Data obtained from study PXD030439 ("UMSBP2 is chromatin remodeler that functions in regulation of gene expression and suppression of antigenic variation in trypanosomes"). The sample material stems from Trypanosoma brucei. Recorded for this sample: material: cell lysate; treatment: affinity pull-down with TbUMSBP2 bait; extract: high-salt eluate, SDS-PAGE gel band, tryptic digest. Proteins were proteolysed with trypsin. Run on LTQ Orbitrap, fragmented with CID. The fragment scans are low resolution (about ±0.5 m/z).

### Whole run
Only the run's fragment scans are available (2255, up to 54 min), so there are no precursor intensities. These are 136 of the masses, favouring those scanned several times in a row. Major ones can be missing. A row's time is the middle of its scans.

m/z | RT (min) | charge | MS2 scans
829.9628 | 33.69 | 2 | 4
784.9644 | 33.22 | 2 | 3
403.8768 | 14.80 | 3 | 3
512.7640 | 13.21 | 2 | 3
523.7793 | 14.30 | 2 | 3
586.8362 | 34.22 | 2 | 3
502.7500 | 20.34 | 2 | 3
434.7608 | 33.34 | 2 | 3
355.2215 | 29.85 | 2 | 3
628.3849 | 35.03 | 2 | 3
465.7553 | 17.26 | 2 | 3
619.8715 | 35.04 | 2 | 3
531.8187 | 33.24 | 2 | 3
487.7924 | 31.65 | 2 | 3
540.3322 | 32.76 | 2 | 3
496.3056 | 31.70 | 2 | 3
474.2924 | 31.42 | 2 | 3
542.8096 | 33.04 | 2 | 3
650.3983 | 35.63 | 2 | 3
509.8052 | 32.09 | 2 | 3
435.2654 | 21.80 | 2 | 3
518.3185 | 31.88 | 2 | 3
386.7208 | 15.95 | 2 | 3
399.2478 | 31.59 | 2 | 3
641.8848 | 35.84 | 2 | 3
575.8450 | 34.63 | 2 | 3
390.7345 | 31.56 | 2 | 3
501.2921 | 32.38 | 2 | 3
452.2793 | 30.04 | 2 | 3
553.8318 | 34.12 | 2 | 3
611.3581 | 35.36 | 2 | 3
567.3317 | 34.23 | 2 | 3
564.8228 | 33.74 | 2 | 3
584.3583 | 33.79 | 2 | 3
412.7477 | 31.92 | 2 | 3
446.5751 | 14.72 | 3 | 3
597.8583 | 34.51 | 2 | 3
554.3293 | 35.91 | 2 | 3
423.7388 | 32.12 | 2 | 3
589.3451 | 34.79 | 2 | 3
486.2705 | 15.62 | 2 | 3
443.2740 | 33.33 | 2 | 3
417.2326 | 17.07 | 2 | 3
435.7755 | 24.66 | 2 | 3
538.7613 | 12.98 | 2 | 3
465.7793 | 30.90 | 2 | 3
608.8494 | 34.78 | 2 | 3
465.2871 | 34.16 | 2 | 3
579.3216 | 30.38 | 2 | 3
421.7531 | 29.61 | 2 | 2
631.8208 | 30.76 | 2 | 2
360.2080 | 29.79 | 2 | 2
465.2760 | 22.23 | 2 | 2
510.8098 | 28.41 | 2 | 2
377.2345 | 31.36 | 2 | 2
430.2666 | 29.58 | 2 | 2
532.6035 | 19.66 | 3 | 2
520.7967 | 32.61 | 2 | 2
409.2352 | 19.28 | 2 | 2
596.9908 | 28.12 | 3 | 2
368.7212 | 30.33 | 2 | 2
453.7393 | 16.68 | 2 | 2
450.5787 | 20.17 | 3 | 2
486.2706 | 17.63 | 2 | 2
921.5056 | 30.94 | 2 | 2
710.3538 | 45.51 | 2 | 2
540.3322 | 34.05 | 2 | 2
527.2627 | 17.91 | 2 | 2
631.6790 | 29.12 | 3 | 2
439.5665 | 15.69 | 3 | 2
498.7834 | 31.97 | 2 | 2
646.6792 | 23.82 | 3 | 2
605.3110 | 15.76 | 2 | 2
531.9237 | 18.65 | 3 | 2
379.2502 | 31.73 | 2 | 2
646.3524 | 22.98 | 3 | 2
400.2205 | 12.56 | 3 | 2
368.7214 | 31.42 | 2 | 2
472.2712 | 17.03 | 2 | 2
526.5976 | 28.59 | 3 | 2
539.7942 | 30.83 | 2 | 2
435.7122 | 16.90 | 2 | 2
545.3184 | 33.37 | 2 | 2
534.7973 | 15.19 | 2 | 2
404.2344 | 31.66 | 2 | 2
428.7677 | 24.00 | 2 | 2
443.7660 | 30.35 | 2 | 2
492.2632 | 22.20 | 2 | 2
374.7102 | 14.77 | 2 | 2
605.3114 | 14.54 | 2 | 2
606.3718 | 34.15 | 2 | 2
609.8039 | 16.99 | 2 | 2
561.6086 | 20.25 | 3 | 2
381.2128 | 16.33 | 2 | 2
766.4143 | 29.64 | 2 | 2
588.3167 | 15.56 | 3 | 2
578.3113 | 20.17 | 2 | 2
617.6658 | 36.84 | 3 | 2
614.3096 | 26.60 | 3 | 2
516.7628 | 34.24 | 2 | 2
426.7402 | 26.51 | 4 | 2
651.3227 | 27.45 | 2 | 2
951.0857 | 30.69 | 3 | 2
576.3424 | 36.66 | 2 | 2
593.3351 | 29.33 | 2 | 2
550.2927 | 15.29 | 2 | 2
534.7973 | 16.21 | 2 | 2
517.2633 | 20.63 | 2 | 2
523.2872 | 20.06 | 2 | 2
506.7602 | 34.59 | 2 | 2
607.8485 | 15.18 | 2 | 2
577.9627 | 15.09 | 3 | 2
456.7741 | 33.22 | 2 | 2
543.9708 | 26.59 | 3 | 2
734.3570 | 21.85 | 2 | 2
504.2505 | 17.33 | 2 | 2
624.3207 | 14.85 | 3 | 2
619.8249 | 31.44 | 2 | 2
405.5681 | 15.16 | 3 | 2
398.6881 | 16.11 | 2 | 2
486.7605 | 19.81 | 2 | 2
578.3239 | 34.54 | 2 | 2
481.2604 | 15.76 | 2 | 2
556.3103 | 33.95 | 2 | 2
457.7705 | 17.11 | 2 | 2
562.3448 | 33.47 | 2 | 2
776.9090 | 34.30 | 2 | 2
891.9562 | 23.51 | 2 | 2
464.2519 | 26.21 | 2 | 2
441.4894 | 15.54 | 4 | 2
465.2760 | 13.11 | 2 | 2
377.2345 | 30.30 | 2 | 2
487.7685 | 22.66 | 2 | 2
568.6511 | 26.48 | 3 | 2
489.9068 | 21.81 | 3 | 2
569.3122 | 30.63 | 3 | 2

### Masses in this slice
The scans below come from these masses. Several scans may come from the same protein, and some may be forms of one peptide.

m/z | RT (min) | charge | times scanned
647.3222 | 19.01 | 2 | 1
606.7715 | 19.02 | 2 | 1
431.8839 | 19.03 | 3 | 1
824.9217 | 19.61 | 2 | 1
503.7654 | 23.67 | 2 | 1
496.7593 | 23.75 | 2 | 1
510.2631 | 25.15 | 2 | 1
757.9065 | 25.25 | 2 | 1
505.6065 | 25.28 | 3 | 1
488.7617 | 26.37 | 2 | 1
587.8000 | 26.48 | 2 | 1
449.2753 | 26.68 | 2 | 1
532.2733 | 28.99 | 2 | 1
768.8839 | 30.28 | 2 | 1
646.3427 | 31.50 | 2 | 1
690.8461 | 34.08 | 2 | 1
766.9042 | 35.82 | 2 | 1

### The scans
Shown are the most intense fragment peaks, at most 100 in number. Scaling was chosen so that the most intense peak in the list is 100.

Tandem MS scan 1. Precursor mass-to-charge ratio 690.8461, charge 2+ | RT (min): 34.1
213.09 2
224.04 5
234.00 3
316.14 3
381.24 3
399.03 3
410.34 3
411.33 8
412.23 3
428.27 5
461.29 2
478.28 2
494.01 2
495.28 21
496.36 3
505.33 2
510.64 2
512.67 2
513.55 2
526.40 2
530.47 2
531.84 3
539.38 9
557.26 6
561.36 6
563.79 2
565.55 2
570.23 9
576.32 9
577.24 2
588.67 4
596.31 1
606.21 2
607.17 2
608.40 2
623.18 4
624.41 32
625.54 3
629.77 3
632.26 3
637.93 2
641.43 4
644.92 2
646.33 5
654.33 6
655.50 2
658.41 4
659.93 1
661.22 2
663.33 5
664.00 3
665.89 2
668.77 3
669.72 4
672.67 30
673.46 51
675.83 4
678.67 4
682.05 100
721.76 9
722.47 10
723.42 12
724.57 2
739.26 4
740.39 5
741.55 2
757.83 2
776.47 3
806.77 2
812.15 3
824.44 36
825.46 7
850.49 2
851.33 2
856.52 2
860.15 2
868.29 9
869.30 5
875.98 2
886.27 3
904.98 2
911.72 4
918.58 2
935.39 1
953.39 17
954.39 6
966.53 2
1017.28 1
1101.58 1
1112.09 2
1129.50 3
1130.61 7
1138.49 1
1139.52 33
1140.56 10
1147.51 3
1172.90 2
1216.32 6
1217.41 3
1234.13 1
Marked peaks:
- 381.24: y3 +FSK
- 495.28: y4 +N
- 624.41: y5 +E
- 723.42: y6 +V
- 824.44: y7 +T
- 953.39: y8 +E
- 1139.52: y9 +W
- 570.23: y9++
- 428.27: b3 +QLW
- 557.26: b4 +E
- 658.41: b5 +T
- 1147.51: b9
- 478.28: y4-NH3
- 410.34: b3-H2O
- 411.33: b3-NH3
- 539.38: b4-H2O
- 740.39: b6-NH3
- 868.29: b7-H2O
- 1129.50: b9-H2O
- 1130.61: b9-NH3
- 682.05: p-H2O++
- 412.23: b3-NH3 M+1
- 496.36: y4 M+1
- 625.54: y5 M+1
- 724.57: y6 M+1
- 741.55: b6-NH3 M+1
- 825.46: y7 M+1
- 869.30: b7-H2O M+1
- 954.39: y8 M+1
- 1140.56: y9 M+1
Possible identities:
1) QLWETVENFSK, almost certain

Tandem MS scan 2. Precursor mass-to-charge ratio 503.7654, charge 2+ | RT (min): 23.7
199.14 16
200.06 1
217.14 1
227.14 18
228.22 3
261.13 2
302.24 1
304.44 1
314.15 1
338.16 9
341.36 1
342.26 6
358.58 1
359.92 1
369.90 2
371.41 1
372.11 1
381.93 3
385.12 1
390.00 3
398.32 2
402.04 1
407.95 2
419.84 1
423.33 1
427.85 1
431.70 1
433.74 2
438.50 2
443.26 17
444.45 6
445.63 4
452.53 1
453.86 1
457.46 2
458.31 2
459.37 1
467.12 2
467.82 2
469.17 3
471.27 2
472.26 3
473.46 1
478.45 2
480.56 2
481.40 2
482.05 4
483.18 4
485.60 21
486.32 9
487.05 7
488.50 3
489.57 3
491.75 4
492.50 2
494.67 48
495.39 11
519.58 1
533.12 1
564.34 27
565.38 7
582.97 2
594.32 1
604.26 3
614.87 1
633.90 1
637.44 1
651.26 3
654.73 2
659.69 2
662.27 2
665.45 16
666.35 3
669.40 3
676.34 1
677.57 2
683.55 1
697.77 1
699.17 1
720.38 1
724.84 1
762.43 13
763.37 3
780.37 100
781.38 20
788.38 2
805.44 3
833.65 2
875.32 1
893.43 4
Marked peaks:
- 338.16: y2 +YR
- 564.34: y4 +PE
- 665.45: y5 +T
- 780.37: y6 +D
- 893.43: y7 +L
- 227.14: b2 +LL
- 342.26: b3 +D
- 443.26: b4 +T
- 669.40: b6 +PE
- 762.43: y6-H2O
- 651.26: b6-H2O
- 199.14: a2
- 494.67: p-H2O++
- 444.45: b4 M+1
- 565.38: y4 M+1
- 666.35: y5 M+1
- 781.38: y6 M+1
Possible identities:
1) LLDTPEYR, almost certain

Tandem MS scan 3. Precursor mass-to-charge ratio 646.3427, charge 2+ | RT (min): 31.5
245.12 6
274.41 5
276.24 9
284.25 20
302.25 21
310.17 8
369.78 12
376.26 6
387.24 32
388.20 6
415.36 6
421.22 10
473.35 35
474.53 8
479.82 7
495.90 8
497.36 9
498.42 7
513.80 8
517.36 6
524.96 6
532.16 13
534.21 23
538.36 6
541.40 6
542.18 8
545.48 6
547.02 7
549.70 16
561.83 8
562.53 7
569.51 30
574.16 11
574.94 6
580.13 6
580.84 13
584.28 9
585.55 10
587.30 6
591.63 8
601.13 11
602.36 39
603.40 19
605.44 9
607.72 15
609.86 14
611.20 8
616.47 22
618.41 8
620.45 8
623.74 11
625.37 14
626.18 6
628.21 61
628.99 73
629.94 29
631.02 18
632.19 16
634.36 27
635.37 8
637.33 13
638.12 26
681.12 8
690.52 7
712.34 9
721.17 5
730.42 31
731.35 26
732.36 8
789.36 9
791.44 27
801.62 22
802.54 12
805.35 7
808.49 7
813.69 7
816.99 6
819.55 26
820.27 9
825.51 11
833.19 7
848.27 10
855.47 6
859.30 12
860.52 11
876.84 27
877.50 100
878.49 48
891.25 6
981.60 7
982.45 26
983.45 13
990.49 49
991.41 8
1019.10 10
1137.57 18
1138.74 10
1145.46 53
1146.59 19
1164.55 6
Marked peaks:
- 310.17: y2 +YK
- 473.35: y3 +Y
- 602.36: y4 +E
- 730.42: y5 +K
- 877.50: y6 +F
- 990.49: y7 +L
- 495.90: y7++
- 1137.57: y8 +F
- 569.51: y8++
- 302.25: b3 +GPF
- 415.36: b4 +L
- 562.53: b5 +F
- 690.52: b6 +K
- 819.55: b7 +E
- 982.45: b8 +Y
- 1145.46: b9 +Y
- 584.28: y4-H2O
- 284.25: b3-H2O
- 387.24: a4
- 637.33: p-H2O++
- 474.53: y3 M+1
- 603.40: y4 M+1
- 878.49: y6 M+1
- 983.45: b8 M+1
- 991.41: y7 M+1
- 1138.74: y8 M+1
- 1146.59: b9 M+1
Possible identities:
1) GPFLFKEYYK, almost certain

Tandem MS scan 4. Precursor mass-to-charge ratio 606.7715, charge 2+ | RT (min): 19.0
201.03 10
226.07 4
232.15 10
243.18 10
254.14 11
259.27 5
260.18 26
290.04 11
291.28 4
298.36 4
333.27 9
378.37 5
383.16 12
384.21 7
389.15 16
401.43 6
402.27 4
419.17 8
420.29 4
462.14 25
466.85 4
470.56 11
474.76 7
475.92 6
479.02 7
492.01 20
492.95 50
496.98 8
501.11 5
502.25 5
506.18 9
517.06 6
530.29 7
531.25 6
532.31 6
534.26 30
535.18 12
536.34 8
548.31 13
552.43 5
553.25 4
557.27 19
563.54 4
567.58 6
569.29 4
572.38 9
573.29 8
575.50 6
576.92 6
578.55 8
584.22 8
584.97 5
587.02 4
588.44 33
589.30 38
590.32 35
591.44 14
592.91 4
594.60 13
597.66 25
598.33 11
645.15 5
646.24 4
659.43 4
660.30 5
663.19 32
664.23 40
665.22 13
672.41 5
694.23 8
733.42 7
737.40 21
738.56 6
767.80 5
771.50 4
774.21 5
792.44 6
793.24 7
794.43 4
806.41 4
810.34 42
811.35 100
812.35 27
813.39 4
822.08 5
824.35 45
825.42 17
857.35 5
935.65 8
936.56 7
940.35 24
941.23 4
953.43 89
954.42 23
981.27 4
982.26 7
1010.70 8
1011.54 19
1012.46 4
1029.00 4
Marked peaks:
- 333.27: y3 +TGR
- 462.14: y4 +E
- 590.32: y5 +Q
- 737.40: y6 +F
- 824.35: y7 +S
- 953.43: y8 +E
- 557.27: y9++ +C[Carbamidomethyl]
- 260.18: b2 +VC[Carbamidomethyl]
- 389.15: b3 +E
- 806.41: y7-H2O
- 232.15: y2 or a2
- 597.66: p-H2O++
- 591.44: y5 M+1
- 738.56: y6 M+1
- 825.42: y7 M+1
- 954.42: y8 M+1
Possible identities:
1) VC[Carbamidomethyl]ESFQETGR, almost certain

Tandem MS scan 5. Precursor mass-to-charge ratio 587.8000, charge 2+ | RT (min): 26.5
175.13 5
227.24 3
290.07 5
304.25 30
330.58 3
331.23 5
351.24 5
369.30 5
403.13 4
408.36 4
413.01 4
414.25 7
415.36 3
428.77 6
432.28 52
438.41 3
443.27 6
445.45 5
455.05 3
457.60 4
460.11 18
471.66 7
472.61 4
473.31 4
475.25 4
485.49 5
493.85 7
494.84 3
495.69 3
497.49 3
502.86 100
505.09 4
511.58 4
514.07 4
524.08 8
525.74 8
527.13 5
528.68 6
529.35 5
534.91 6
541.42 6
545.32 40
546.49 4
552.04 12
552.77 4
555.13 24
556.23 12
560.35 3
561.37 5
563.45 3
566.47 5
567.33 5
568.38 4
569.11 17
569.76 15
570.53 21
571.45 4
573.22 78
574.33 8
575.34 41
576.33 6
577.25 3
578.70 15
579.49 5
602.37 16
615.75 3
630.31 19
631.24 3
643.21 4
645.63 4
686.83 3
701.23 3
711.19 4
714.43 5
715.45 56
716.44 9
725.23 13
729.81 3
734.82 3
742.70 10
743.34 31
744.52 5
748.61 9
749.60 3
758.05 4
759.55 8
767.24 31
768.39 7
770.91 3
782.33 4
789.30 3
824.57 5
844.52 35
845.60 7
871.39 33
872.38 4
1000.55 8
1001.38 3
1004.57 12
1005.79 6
Marked peaks:
- 175.13: y1 +R
- 304.25: y2 +E
- 432.28: y3 +Q
- 545.32: y4 +L
- 602.37: y5 +G
- 715.45: y6 +I
- 844.52: y7 +E
- 1004.57: y8 +C[Carbamidomethyl]
- 502.86: y8++
- 331.23: b3 +GLC[Carbamidomethyl]
- 460.11: b4 +E
- 573.22: b5 +I
- 630.31: b6 +G
- 743.34: b7 +L
- 871.39: b8 +Q
- 1000.55: b9 +E
- 555.13: b5-H2O
- 725.23: b7-H2O
- 578.70: p-H2O++
- 546.49: y4 M+1
- 574.33: b5 M+1
- 631.24: b6 M+1
- 716.44: y6 M+1
- 744.52: b7 M+1
- 845.60: y7 M+1
- 872.38: b8 M+1
- 1001.38: b9 M+1
Possible identities:
1) GLC[Carbamidomethyl]EIGLQER, almost certain

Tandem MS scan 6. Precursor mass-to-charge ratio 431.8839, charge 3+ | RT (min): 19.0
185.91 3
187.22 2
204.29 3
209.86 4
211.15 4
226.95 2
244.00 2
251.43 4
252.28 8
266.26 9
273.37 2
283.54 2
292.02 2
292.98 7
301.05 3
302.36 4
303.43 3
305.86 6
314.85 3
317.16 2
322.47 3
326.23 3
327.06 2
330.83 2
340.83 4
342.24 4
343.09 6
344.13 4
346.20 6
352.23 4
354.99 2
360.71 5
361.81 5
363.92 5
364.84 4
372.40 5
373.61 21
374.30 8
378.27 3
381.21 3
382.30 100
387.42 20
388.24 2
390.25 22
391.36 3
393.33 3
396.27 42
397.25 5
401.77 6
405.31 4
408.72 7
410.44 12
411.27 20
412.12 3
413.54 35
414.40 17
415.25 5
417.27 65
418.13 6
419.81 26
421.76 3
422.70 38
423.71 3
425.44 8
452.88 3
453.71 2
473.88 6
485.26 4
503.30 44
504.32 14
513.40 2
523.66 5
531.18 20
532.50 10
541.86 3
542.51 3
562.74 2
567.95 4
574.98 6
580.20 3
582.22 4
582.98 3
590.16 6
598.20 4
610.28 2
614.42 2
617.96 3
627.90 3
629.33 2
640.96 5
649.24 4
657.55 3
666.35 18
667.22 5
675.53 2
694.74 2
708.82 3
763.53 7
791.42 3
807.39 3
Marked peaks:
- 390.25: y3 +NEK
- 503.30: y4 +L
- 666.35: y5 +Y
- 382.30: y6++ +P
- 531.18: b5
- 266.26: b5++
- 791.42: b7 +PY
- 396.27: b7++
- 387.42: b7-H2O++
- 391.36: y3 M+1
- 504.32: y4 M+1
- 667.22: y5 M+1
Possible identities:
1) DGKETPYLNEK, almost certain

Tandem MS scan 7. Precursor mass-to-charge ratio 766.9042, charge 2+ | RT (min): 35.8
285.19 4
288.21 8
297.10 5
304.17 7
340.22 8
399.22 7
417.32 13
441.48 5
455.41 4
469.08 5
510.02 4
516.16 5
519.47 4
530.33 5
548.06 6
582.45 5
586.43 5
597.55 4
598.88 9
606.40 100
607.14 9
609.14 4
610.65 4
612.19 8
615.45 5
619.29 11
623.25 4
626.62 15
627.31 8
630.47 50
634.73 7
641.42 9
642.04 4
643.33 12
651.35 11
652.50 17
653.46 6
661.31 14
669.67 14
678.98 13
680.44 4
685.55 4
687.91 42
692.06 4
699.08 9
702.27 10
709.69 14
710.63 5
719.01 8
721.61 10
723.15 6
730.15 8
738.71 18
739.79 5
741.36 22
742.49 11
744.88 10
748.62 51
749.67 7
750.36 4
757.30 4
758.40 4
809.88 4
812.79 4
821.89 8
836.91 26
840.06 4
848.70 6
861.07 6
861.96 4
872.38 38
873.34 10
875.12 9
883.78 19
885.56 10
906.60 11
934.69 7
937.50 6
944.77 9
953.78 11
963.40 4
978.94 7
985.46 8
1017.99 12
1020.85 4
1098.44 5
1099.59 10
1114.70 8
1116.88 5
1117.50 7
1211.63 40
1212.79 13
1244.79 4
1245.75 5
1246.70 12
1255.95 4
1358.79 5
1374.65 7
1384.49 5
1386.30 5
Marked peaks:
- 288.21: y2 +LR
- 417.32: y3 +E
- 630.47: y5 +NV
- 872.38: y7 +LE
- 985.46: y8 +I
- 1114.70: y9 +E
- 1211.63: y10 +P
- 606.40: y10++
- 1374.65: y11 +Y
- 687.91: y11++
- 738.71: y12++ +T
- 661.31: b6
- 1245.75: b11
- 1358.79: b12 +L
- 399.22: y3-H2O
- 741.36: y6-H2O
- 304.17: b3-H2O
- 530.33: b5-H2O
- 643.33: b6-H2O
- 885.56: b8-H2O
- 1099.59: b10-NH3
- 742.49: y6-H2O M+1
- 873.34: y7 M+1
- 1212.79: y10 M+1
Possible identities:
1) GTYPEILENVELR, almost certain

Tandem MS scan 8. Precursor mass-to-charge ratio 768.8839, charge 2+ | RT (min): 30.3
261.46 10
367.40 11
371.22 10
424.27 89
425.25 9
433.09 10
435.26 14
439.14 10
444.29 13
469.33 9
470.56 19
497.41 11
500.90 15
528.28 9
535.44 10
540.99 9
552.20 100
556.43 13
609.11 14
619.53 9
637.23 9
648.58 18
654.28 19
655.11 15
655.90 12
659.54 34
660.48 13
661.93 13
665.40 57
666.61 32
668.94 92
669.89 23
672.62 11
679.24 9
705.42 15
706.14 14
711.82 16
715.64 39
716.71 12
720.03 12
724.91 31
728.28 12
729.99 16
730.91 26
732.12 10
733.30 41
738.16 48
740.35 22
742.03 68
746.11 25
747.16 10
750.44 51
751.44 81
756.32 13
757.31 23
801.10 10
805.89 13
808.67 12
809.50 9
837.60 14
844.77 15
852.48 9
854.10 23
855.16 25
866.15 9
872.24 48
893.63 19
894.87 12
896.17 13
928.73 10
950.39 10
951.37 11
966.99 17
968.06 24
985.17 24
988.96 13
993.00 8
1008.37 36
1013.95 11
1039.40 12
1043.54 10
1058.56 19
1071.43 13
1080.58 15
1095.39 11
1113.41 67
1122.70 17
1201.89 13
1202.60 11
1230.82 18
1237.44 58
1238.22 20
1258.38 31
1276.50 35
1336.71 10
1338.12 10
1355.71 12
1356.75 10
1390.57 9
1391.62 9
Marked peaks:
- 424.27: y3 +YNK
- 552.20: y4 +Q
- 665.40: y5 +L
- 1008.37: y8 +DDI
- 1237.44: y10 +DN
- 668.94: y11++ +V
- 872.24: b8
- 1113.41: b10 +LQ
- 1276.50: b11 +Y
- 1390.57: b12 +N
- 1095.39: b10-H2O
- 425.25: y3 M+1
- 1391.62: b12 M+1
Possible identities:
1) SLVDNDDILQYNK, almost certain

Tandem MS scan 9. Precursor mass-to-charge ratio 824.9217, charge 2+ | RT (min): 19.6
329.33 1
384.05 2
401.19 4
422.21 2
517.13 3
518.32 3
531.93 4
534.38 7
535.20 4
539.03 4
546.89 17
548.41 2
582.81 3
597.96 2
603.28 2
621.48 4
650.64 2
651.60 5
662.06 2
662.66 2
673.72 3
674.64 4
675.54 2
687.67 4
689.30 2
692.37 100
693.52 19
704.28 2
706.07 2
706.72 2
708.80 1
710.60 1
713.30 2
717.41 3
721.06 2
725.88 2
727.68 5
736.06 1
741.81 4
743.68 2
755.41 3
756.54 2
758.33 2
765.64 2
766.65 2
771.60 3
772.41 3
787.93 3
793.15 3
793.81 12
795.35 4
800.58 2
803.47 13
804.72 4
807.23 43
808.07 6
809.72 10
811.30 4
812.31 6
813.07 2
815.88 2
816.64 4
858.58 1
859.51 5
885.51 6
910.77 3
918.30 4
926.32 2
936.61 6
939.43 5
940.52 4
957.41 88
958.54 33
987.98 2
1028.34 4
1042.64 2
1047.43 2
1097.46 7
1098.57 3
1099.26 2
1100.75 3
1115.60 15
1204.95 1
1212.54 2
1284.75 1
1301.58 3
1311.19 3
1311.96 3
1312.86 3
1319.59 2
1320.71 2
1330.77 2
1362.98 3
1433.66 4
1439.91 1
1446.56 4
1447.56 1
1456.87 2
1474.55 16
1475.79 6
Marked peaks:
- 534.38: y4
- 621.48: y5 +S
- 692.37: y6 +A
- 807.23: y7 +D
- 546.89: y9++ +RE
- 725.88: y13++
- 957.41: b9
- 1115.60: b11 +AS
- 1212.54: b12 +P
- 1474.55: b14 +VY
- 1433.66: y13-NH3
- 939.43: b9-H2O
- 1097.46: b11-H2O
- 693.52: y6 M+1
- 808.07: y7 M+1
- 958.54: b9 M+1
Possible identities:
1) VVAGTEREDASPVYR, almost certain

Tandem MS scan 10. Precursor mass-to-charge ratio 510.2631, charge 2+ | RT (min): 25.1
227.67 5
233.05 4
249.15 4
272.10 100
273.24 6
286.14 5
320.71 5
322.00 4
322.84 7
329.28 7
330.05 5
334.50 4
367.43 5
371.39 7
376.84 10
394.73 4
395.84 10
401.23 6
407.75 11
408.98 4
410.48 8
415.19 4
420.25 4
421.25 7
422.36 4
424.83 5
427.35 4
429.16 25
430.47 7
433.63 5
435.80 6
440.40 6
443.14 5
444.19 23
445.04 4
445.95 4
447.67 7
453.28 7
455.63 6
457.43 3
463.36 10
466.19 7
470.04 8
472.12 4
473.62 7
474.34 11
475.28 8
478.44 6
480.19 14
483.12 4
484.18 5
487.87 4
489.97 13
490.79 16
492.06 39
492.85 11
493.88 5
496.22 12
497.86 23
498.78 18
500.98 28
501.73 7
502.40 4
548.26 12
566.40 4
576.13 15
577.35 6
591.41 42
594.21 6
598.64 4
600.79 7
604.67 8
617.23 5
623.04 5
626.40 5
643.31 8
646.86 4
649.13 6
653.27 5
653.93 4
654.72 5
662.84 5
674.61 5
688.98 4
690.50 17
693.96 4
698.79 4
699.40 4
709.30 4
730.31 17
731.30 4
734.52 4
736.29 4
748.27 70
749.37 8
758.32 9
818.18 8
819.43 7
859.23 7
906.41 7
Marked peaks:
- 272.10: y2 +PR
- 444.19: y4 +GD
- 591.41: y5 +F
- 819.43: y7 +EV
- 906.41: y8 +S
- 429.16: b4
- 576.13: b5 +F
- 748.27: b7 +GD
- 730.31: b7-H2O
- 548.26: a5
- 445.04: y4 M+1
- 731.30: b7-H2O M+1
- 749.37: b7 M+1
Possible identities:
1) LSEVFGDPR, almost certain

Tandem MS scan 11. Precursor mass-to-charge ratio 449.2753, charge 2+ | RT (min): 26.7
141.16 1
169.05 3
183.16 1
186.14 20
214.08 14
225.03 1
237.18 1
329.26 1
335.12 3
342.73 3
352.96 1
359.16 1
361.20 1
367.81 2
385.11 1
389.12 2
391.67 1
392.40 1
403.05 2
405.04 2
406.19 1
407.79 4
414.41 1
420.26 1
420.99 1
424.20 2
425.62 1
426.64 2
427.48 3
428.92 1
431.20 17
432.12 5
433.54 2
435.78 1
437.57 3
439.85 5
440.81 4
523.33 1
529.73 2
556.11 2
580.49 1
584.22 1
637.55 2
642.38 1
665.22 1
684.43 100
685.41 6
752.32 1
Marked peaks: none made
Possible identities: not identified

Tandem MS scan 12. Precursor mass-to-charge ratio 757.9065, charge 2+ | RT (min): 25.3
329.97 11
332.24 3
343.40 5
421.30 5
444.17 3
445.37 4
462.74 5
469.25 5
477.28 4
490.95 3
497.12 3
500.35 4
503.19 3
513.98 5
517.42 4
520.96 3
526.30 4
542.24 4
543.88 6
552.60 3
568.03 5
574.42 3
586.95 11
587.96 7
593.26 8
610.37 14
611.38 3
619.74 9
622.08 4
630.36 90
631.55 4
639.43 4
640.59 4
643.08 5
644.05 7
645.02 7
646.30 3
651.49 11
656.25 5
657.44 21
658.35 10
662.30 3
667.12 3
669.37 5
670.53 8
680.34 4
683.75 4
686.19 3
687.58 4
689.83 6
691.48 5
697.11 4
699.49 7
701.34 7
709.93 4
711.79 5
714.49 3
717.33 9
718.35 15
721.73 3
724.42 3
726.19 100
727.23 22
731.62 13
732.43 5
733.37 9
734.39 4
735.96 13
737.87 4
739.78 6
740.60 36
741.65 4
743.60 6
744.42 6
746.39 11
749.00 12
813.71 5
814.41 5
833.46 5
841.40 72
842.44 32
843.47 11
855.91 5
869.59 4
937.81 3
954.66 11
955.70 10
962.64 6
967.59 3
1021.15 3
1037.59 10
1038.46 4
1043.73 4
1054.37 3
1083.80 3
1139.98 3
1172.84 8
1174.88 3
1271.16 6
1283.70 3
Marked peaks:
- 841.40: y8
- 954.66: y9 +L
- 1172.84: y11 +AM[Oxidation]
- 586.95: y11++
- 651.49: y12++ +E
- 639.43: y6-H2O
- 1283.70: y12-H2O
- 646.30: a6
- 657.44: y6 or b6-NH3
- 749.00: p-H2O++
- 842.44: y8 M+1
Possible identities:
1) NVEAM[Oxidation]LPSPGSIKR, almost certain

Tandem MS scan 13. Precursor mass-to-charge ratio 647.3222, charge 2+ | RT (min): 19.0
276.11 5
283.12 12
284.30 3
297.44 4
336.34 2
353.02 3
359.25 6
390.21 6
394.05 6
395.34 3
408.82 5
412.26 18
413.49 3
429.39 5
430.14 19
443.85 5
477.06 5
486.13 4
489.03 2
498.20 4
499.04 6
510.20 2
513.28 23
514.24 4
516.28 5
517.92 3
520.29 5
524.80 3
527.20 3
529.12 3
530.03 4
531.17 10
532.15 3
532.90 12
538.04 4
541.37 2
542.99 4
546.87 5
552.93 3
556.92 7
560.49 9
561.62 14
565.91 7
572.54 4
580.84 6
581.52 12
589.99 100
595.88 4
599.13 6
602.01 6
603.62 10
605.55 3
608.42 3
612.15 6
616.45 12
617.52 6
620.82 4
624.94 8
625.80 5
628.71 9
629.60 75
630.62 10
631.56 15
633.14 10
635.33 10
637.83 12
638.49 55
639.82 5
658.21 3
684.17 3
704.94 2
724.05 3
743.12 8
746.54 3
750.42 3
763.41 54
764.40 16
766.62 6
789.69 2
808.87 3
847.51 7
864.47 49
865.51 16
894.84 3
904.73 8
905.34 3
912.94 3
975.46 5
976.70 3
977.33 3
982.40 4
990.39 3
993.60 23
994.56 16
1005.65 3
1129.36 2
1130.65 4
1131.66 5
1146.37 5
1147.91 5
Marked peaks:
- 276.11: y2 +EK
- 390.21: y3 +N
- 763.41: y6 +PYL
- 864.47: y7 +T
- 993.60: y8 +E
- 561.62: y9++ +K
- 589.99: y10++ +G
- 430.14: b4
- 531.17: b5 +T
- 975.46: y8-H2O
- 283.12: b3-H2O
- 412.26: b4-H2O
- 513.28: b5-H2O
- 638.49: p-H2O++
- 532.15: b5 M+1
- 764.40: y6 M+1
- 865.51: y7 M+1
- 994.56: y8 M+1
Possible identities:
1) DGKETPYLNEK, almost certain

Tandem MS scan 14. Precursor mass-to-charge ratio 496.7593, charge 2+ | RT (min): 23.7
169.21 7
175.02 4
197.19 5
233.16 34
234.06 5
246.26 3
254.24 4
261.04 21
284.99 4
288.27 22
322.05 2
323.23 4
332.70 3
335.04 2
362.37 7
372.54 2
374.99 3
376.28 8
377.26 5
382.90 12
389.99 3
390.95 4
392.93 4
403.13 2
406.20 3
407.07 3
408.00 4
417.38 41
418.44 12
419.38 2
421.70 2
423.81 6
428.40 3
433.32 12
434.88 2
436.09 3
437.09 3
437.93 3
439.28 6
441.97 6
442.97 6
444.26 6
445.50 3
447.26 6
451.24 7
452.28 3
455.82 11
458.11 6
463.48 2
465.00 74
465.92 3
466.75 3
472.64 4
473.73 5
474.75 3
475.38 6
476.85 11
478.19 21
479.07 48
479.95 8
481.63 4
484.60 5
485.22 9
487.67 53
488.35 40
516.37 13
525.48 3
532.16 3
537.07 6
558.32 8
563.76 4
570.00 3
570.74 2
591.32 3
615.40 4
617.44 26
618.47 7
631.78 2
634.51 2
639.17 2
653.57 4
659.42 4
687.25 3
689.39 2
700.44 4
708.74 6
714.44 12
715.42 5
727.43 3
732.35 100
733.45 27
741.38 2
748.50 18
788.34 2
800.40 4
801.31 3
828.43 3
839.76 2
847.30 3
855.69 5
Marked peaks:
- 288.27: y2 +LR
- 417.38: y3 +E
- 516.37: y4 +V
- 617.44: y5 +T
- 732.35: y6 +D
- 261.04: b2 +M[Oxidation]I
- 376.28: b3 +D
- 714.44: y6-H2O
- 558.32: b5-H2O
- 800.40: b7-H2O
- 233.16: a2
- 487.67: p-H2O++
- 418.44: y3 M+1
- 618.47: y5 M+1
- 733.45: y6 M+1
- 801.31: b7-H2O M+1
Possible identities:
1) M[Oxidation]IDTVELR, almost certain

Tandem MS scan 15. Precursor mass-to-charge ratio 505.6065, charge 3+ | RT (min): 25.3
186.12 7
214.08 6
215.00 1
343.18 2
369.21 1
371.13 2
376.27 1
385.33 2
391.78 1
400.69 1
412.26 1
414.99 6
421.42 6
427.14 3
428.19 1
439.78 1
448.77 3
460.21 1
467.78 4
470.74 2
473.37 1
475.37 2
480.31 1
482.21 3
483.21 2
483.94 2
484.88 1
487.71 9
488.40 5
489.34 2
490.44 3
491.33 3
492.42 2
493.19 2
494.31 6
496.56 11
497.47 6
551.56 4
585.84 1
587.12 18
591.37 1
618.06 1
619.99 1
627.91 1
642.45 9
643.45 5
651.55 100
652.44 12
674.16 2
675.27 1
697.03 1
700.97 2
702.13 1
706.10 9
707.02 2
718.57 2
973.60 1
Marked peaks:
- 551.56: y10++
- 587.12: y11++ +A
- 651.55: y12++ +E
- 467.78: y13+++ +V
- 214.08: b2 +NV
- 642.45: y12-H2O++
- 186.12: a2
Possible identities:
1) NVEAM[Oxidation]LPSPGSIKR, highly likely

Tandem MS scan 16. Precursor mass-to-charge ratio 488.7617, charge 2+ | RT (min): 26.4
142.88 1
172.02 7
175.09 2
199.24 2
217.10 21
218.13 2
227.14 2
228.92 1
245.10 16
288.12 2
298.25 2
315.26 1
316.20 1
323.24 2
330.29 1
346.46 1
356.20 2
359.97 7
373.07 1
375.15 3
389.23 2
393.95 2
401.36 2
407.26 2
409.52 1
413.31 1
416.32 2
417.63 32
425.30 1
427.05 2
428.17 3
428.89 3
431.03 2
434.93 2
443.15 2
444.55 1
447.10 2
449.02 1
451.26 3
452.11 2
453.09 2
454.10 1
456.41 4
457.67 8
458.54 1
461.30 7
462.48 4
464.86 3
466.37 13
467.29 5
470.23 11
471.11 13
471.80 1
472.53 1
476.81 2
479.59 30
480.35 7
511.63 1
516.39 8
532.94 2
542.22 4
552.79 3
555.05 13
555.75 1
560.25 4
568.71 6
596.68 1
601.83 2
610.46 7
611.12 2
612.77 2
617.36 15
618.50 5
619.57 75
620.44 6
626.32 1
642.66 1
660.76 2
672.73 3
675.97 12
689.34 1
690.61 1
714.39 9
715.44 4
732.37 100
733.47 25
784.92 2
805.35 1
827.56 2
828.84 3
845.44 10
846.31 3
Relative to scan 14, this peptide measures about 16.00 Da lighter. The peaks in common include that scan's y2, y4, y5 and y6. Moved by the same mass: that scan's b2 to 245.10.
Marked peaks:
- 288.12: y2 +LR
- 516.39: y4 +VE
- 617.36: y5 +T
- 732.37: y6 +D
- 845.44: y7 +I
- 245.10: b2 +MI
- 461.30: b4 +DT
- 560.25: b5 +V
- 714.39: y6-H2O
- 443.15: b4-H2O
- 542.22: b5-H2O
- 217.10: a2
- 479.59: p-H2O++
- 618.50: y5 M+1
- 733.47: y6 M+1
- 846.31: y7 M+1
Possible identities:
1) MIDTVELR, almost certain

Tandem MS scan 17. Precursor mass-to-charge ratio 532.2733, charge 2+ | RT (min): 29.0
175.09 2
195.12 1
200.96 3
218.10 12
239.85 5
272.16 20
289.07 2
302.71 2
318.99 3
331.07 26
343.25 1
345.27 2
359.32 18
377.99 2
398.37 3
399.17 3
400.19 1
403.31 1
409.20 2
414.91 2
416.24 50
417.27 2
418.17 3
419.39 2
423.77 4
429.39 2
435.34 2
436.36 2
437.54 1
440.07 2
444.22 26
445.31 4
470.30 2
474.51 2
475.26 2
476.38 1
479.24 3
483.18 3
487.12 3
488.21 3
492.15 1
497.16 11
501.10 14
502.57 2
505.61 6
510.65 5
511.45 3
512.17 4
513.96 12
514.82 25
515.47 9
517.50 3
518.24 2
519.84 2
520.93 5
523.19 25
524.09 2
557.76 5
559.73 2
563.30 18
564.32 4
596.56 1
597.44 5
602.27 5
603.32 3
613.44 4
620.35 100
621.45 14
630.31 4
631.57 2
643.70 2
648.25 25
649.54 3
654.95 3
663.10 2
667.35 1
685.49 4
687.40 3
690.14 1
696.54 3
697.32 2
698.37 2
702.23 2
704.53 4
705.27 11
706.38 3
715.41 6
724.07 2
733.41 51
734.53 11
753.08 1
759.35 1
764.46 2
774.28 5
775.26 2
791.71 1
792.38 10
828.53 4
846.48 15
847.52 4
Marked peaks:
- 175.09: y1 +R
- 272.16: y2 +P
- 359.32: y3 +S
- 416.24: y4 +G
- 563.30: y5 +F
- 620.35: y6 +G
- 733.41: y7 +I
- 846.48: y8 +L
- 218.10: b2 +GC[Carbamidomethyl]
- 331.07: b3 +L
- 444.22: b4 +I
- 648.25: b6 +GF
- 705.27: b7 +G
- 792.38: b8 +S
- 602.27: y6-H2O
- 715.41: y7-H2O
- 828.53: y8-H2O
- 483.18: b5-H2O
- 630.31: b6-H2O
- 687.40: b7-H2O
- 774.28: b8-H2O
- 523.19: p-H2O++
- 417.27: y4 M+1
- 445.31: b4 M+1
- 564.32: y5 M+1
- 621.45: y6 M+1
- 706.38: b7 M+1
- 734.53: y7 M+1
- 775.26: b8-H2O M+1
- 847.52: y8 M+1
Possible identities:
1) GC[Carbamidomethyl]LIGFGSPR, almost certain

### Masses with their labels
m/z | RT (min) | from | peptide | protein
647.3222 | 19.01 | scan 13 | DGKETPYLNEK | Fatty acyl CoA synthetase, putative (Q38BS1)
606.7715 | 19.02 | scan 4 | VC[Carbamidomethyl]ESFQETGR | Fatty acyl CoA synthetase, putative (Q38BS1)
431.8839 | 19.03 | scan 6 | DGKETPYLNEK | Fatty acyl CoA synthetase, putative (Q38BS1)
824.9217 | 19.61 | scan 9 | VVAGTEREDASPVYR | Fatty acyl CoA synthetase, putative (Q38BS1)
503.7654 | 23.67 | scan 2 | LLDTPEYR | Fatty acyl CoA synthetase, putative (Q38BS1)
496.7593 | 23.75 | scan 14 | M[Oxidation]IDTVELR | Fatty acyl CoA synthetase, putative (Q38BS1)
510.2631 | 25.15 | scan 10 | LSEVFGDPR | Fatty acyl CoA synthetase, putative (Q38BS1)
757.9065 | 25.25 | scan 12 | NVEAM[Oxidation]LPSPGSIKR | Fatty acyl CoA synthetase, putative (Q38BS1)
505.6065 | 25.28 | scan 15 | NVEAM[Oxidation]LPSPGSIKR | Fatty acyl CoA synthetase, putative (Q38BS1)
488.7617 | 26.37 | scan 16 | MIDTVELR | Fatty acyl CoA synthetase, putative (Q38BS1)
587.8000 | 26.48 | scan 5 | GLC[Carbamidomethyl]EIGLQER | Fatty acyl CoA synthetase, putative (Q38BS1)
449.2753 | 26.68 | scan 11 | unknown | -
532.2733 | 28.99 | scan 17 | GC[Carbamidomethyl]LIGFGSPR | Fatty acyl CoA synthetase, putative (Q38BS1)
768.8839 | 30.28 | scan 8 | SLVDNDDILQYNK | Fatty acyl CoA synthetase, putative (Q38BS1)
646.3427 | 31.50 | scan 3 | GPFLFKEYYK | Fatty acyl CoA synthetase, putative (Q38BS1)
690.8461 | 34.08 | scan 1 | QLWETVENFSK | Fatty acyl CoA synthetase, putative (Q38BS1)
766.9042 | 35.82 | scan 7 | GTYPEILENVELR | Fatty acyl CoA synthetase, putative (Q38BS1)

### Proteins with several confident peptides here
- Scans 1, 2, 3, 4, 5, 6, 7, 8, 9, 10, 12, 13, 14, 15, 16 and 17: 13 peptides of Fatty acyl CoA synthetase, putative (Tb10.70.4200, Q38BS1). These scans cover residues 16-28, 35-49, 127-147, 302-310, 337-346, 380-393, 409-419, 486-501, 516-525, 625-637 and 640-649 of its 703 residues.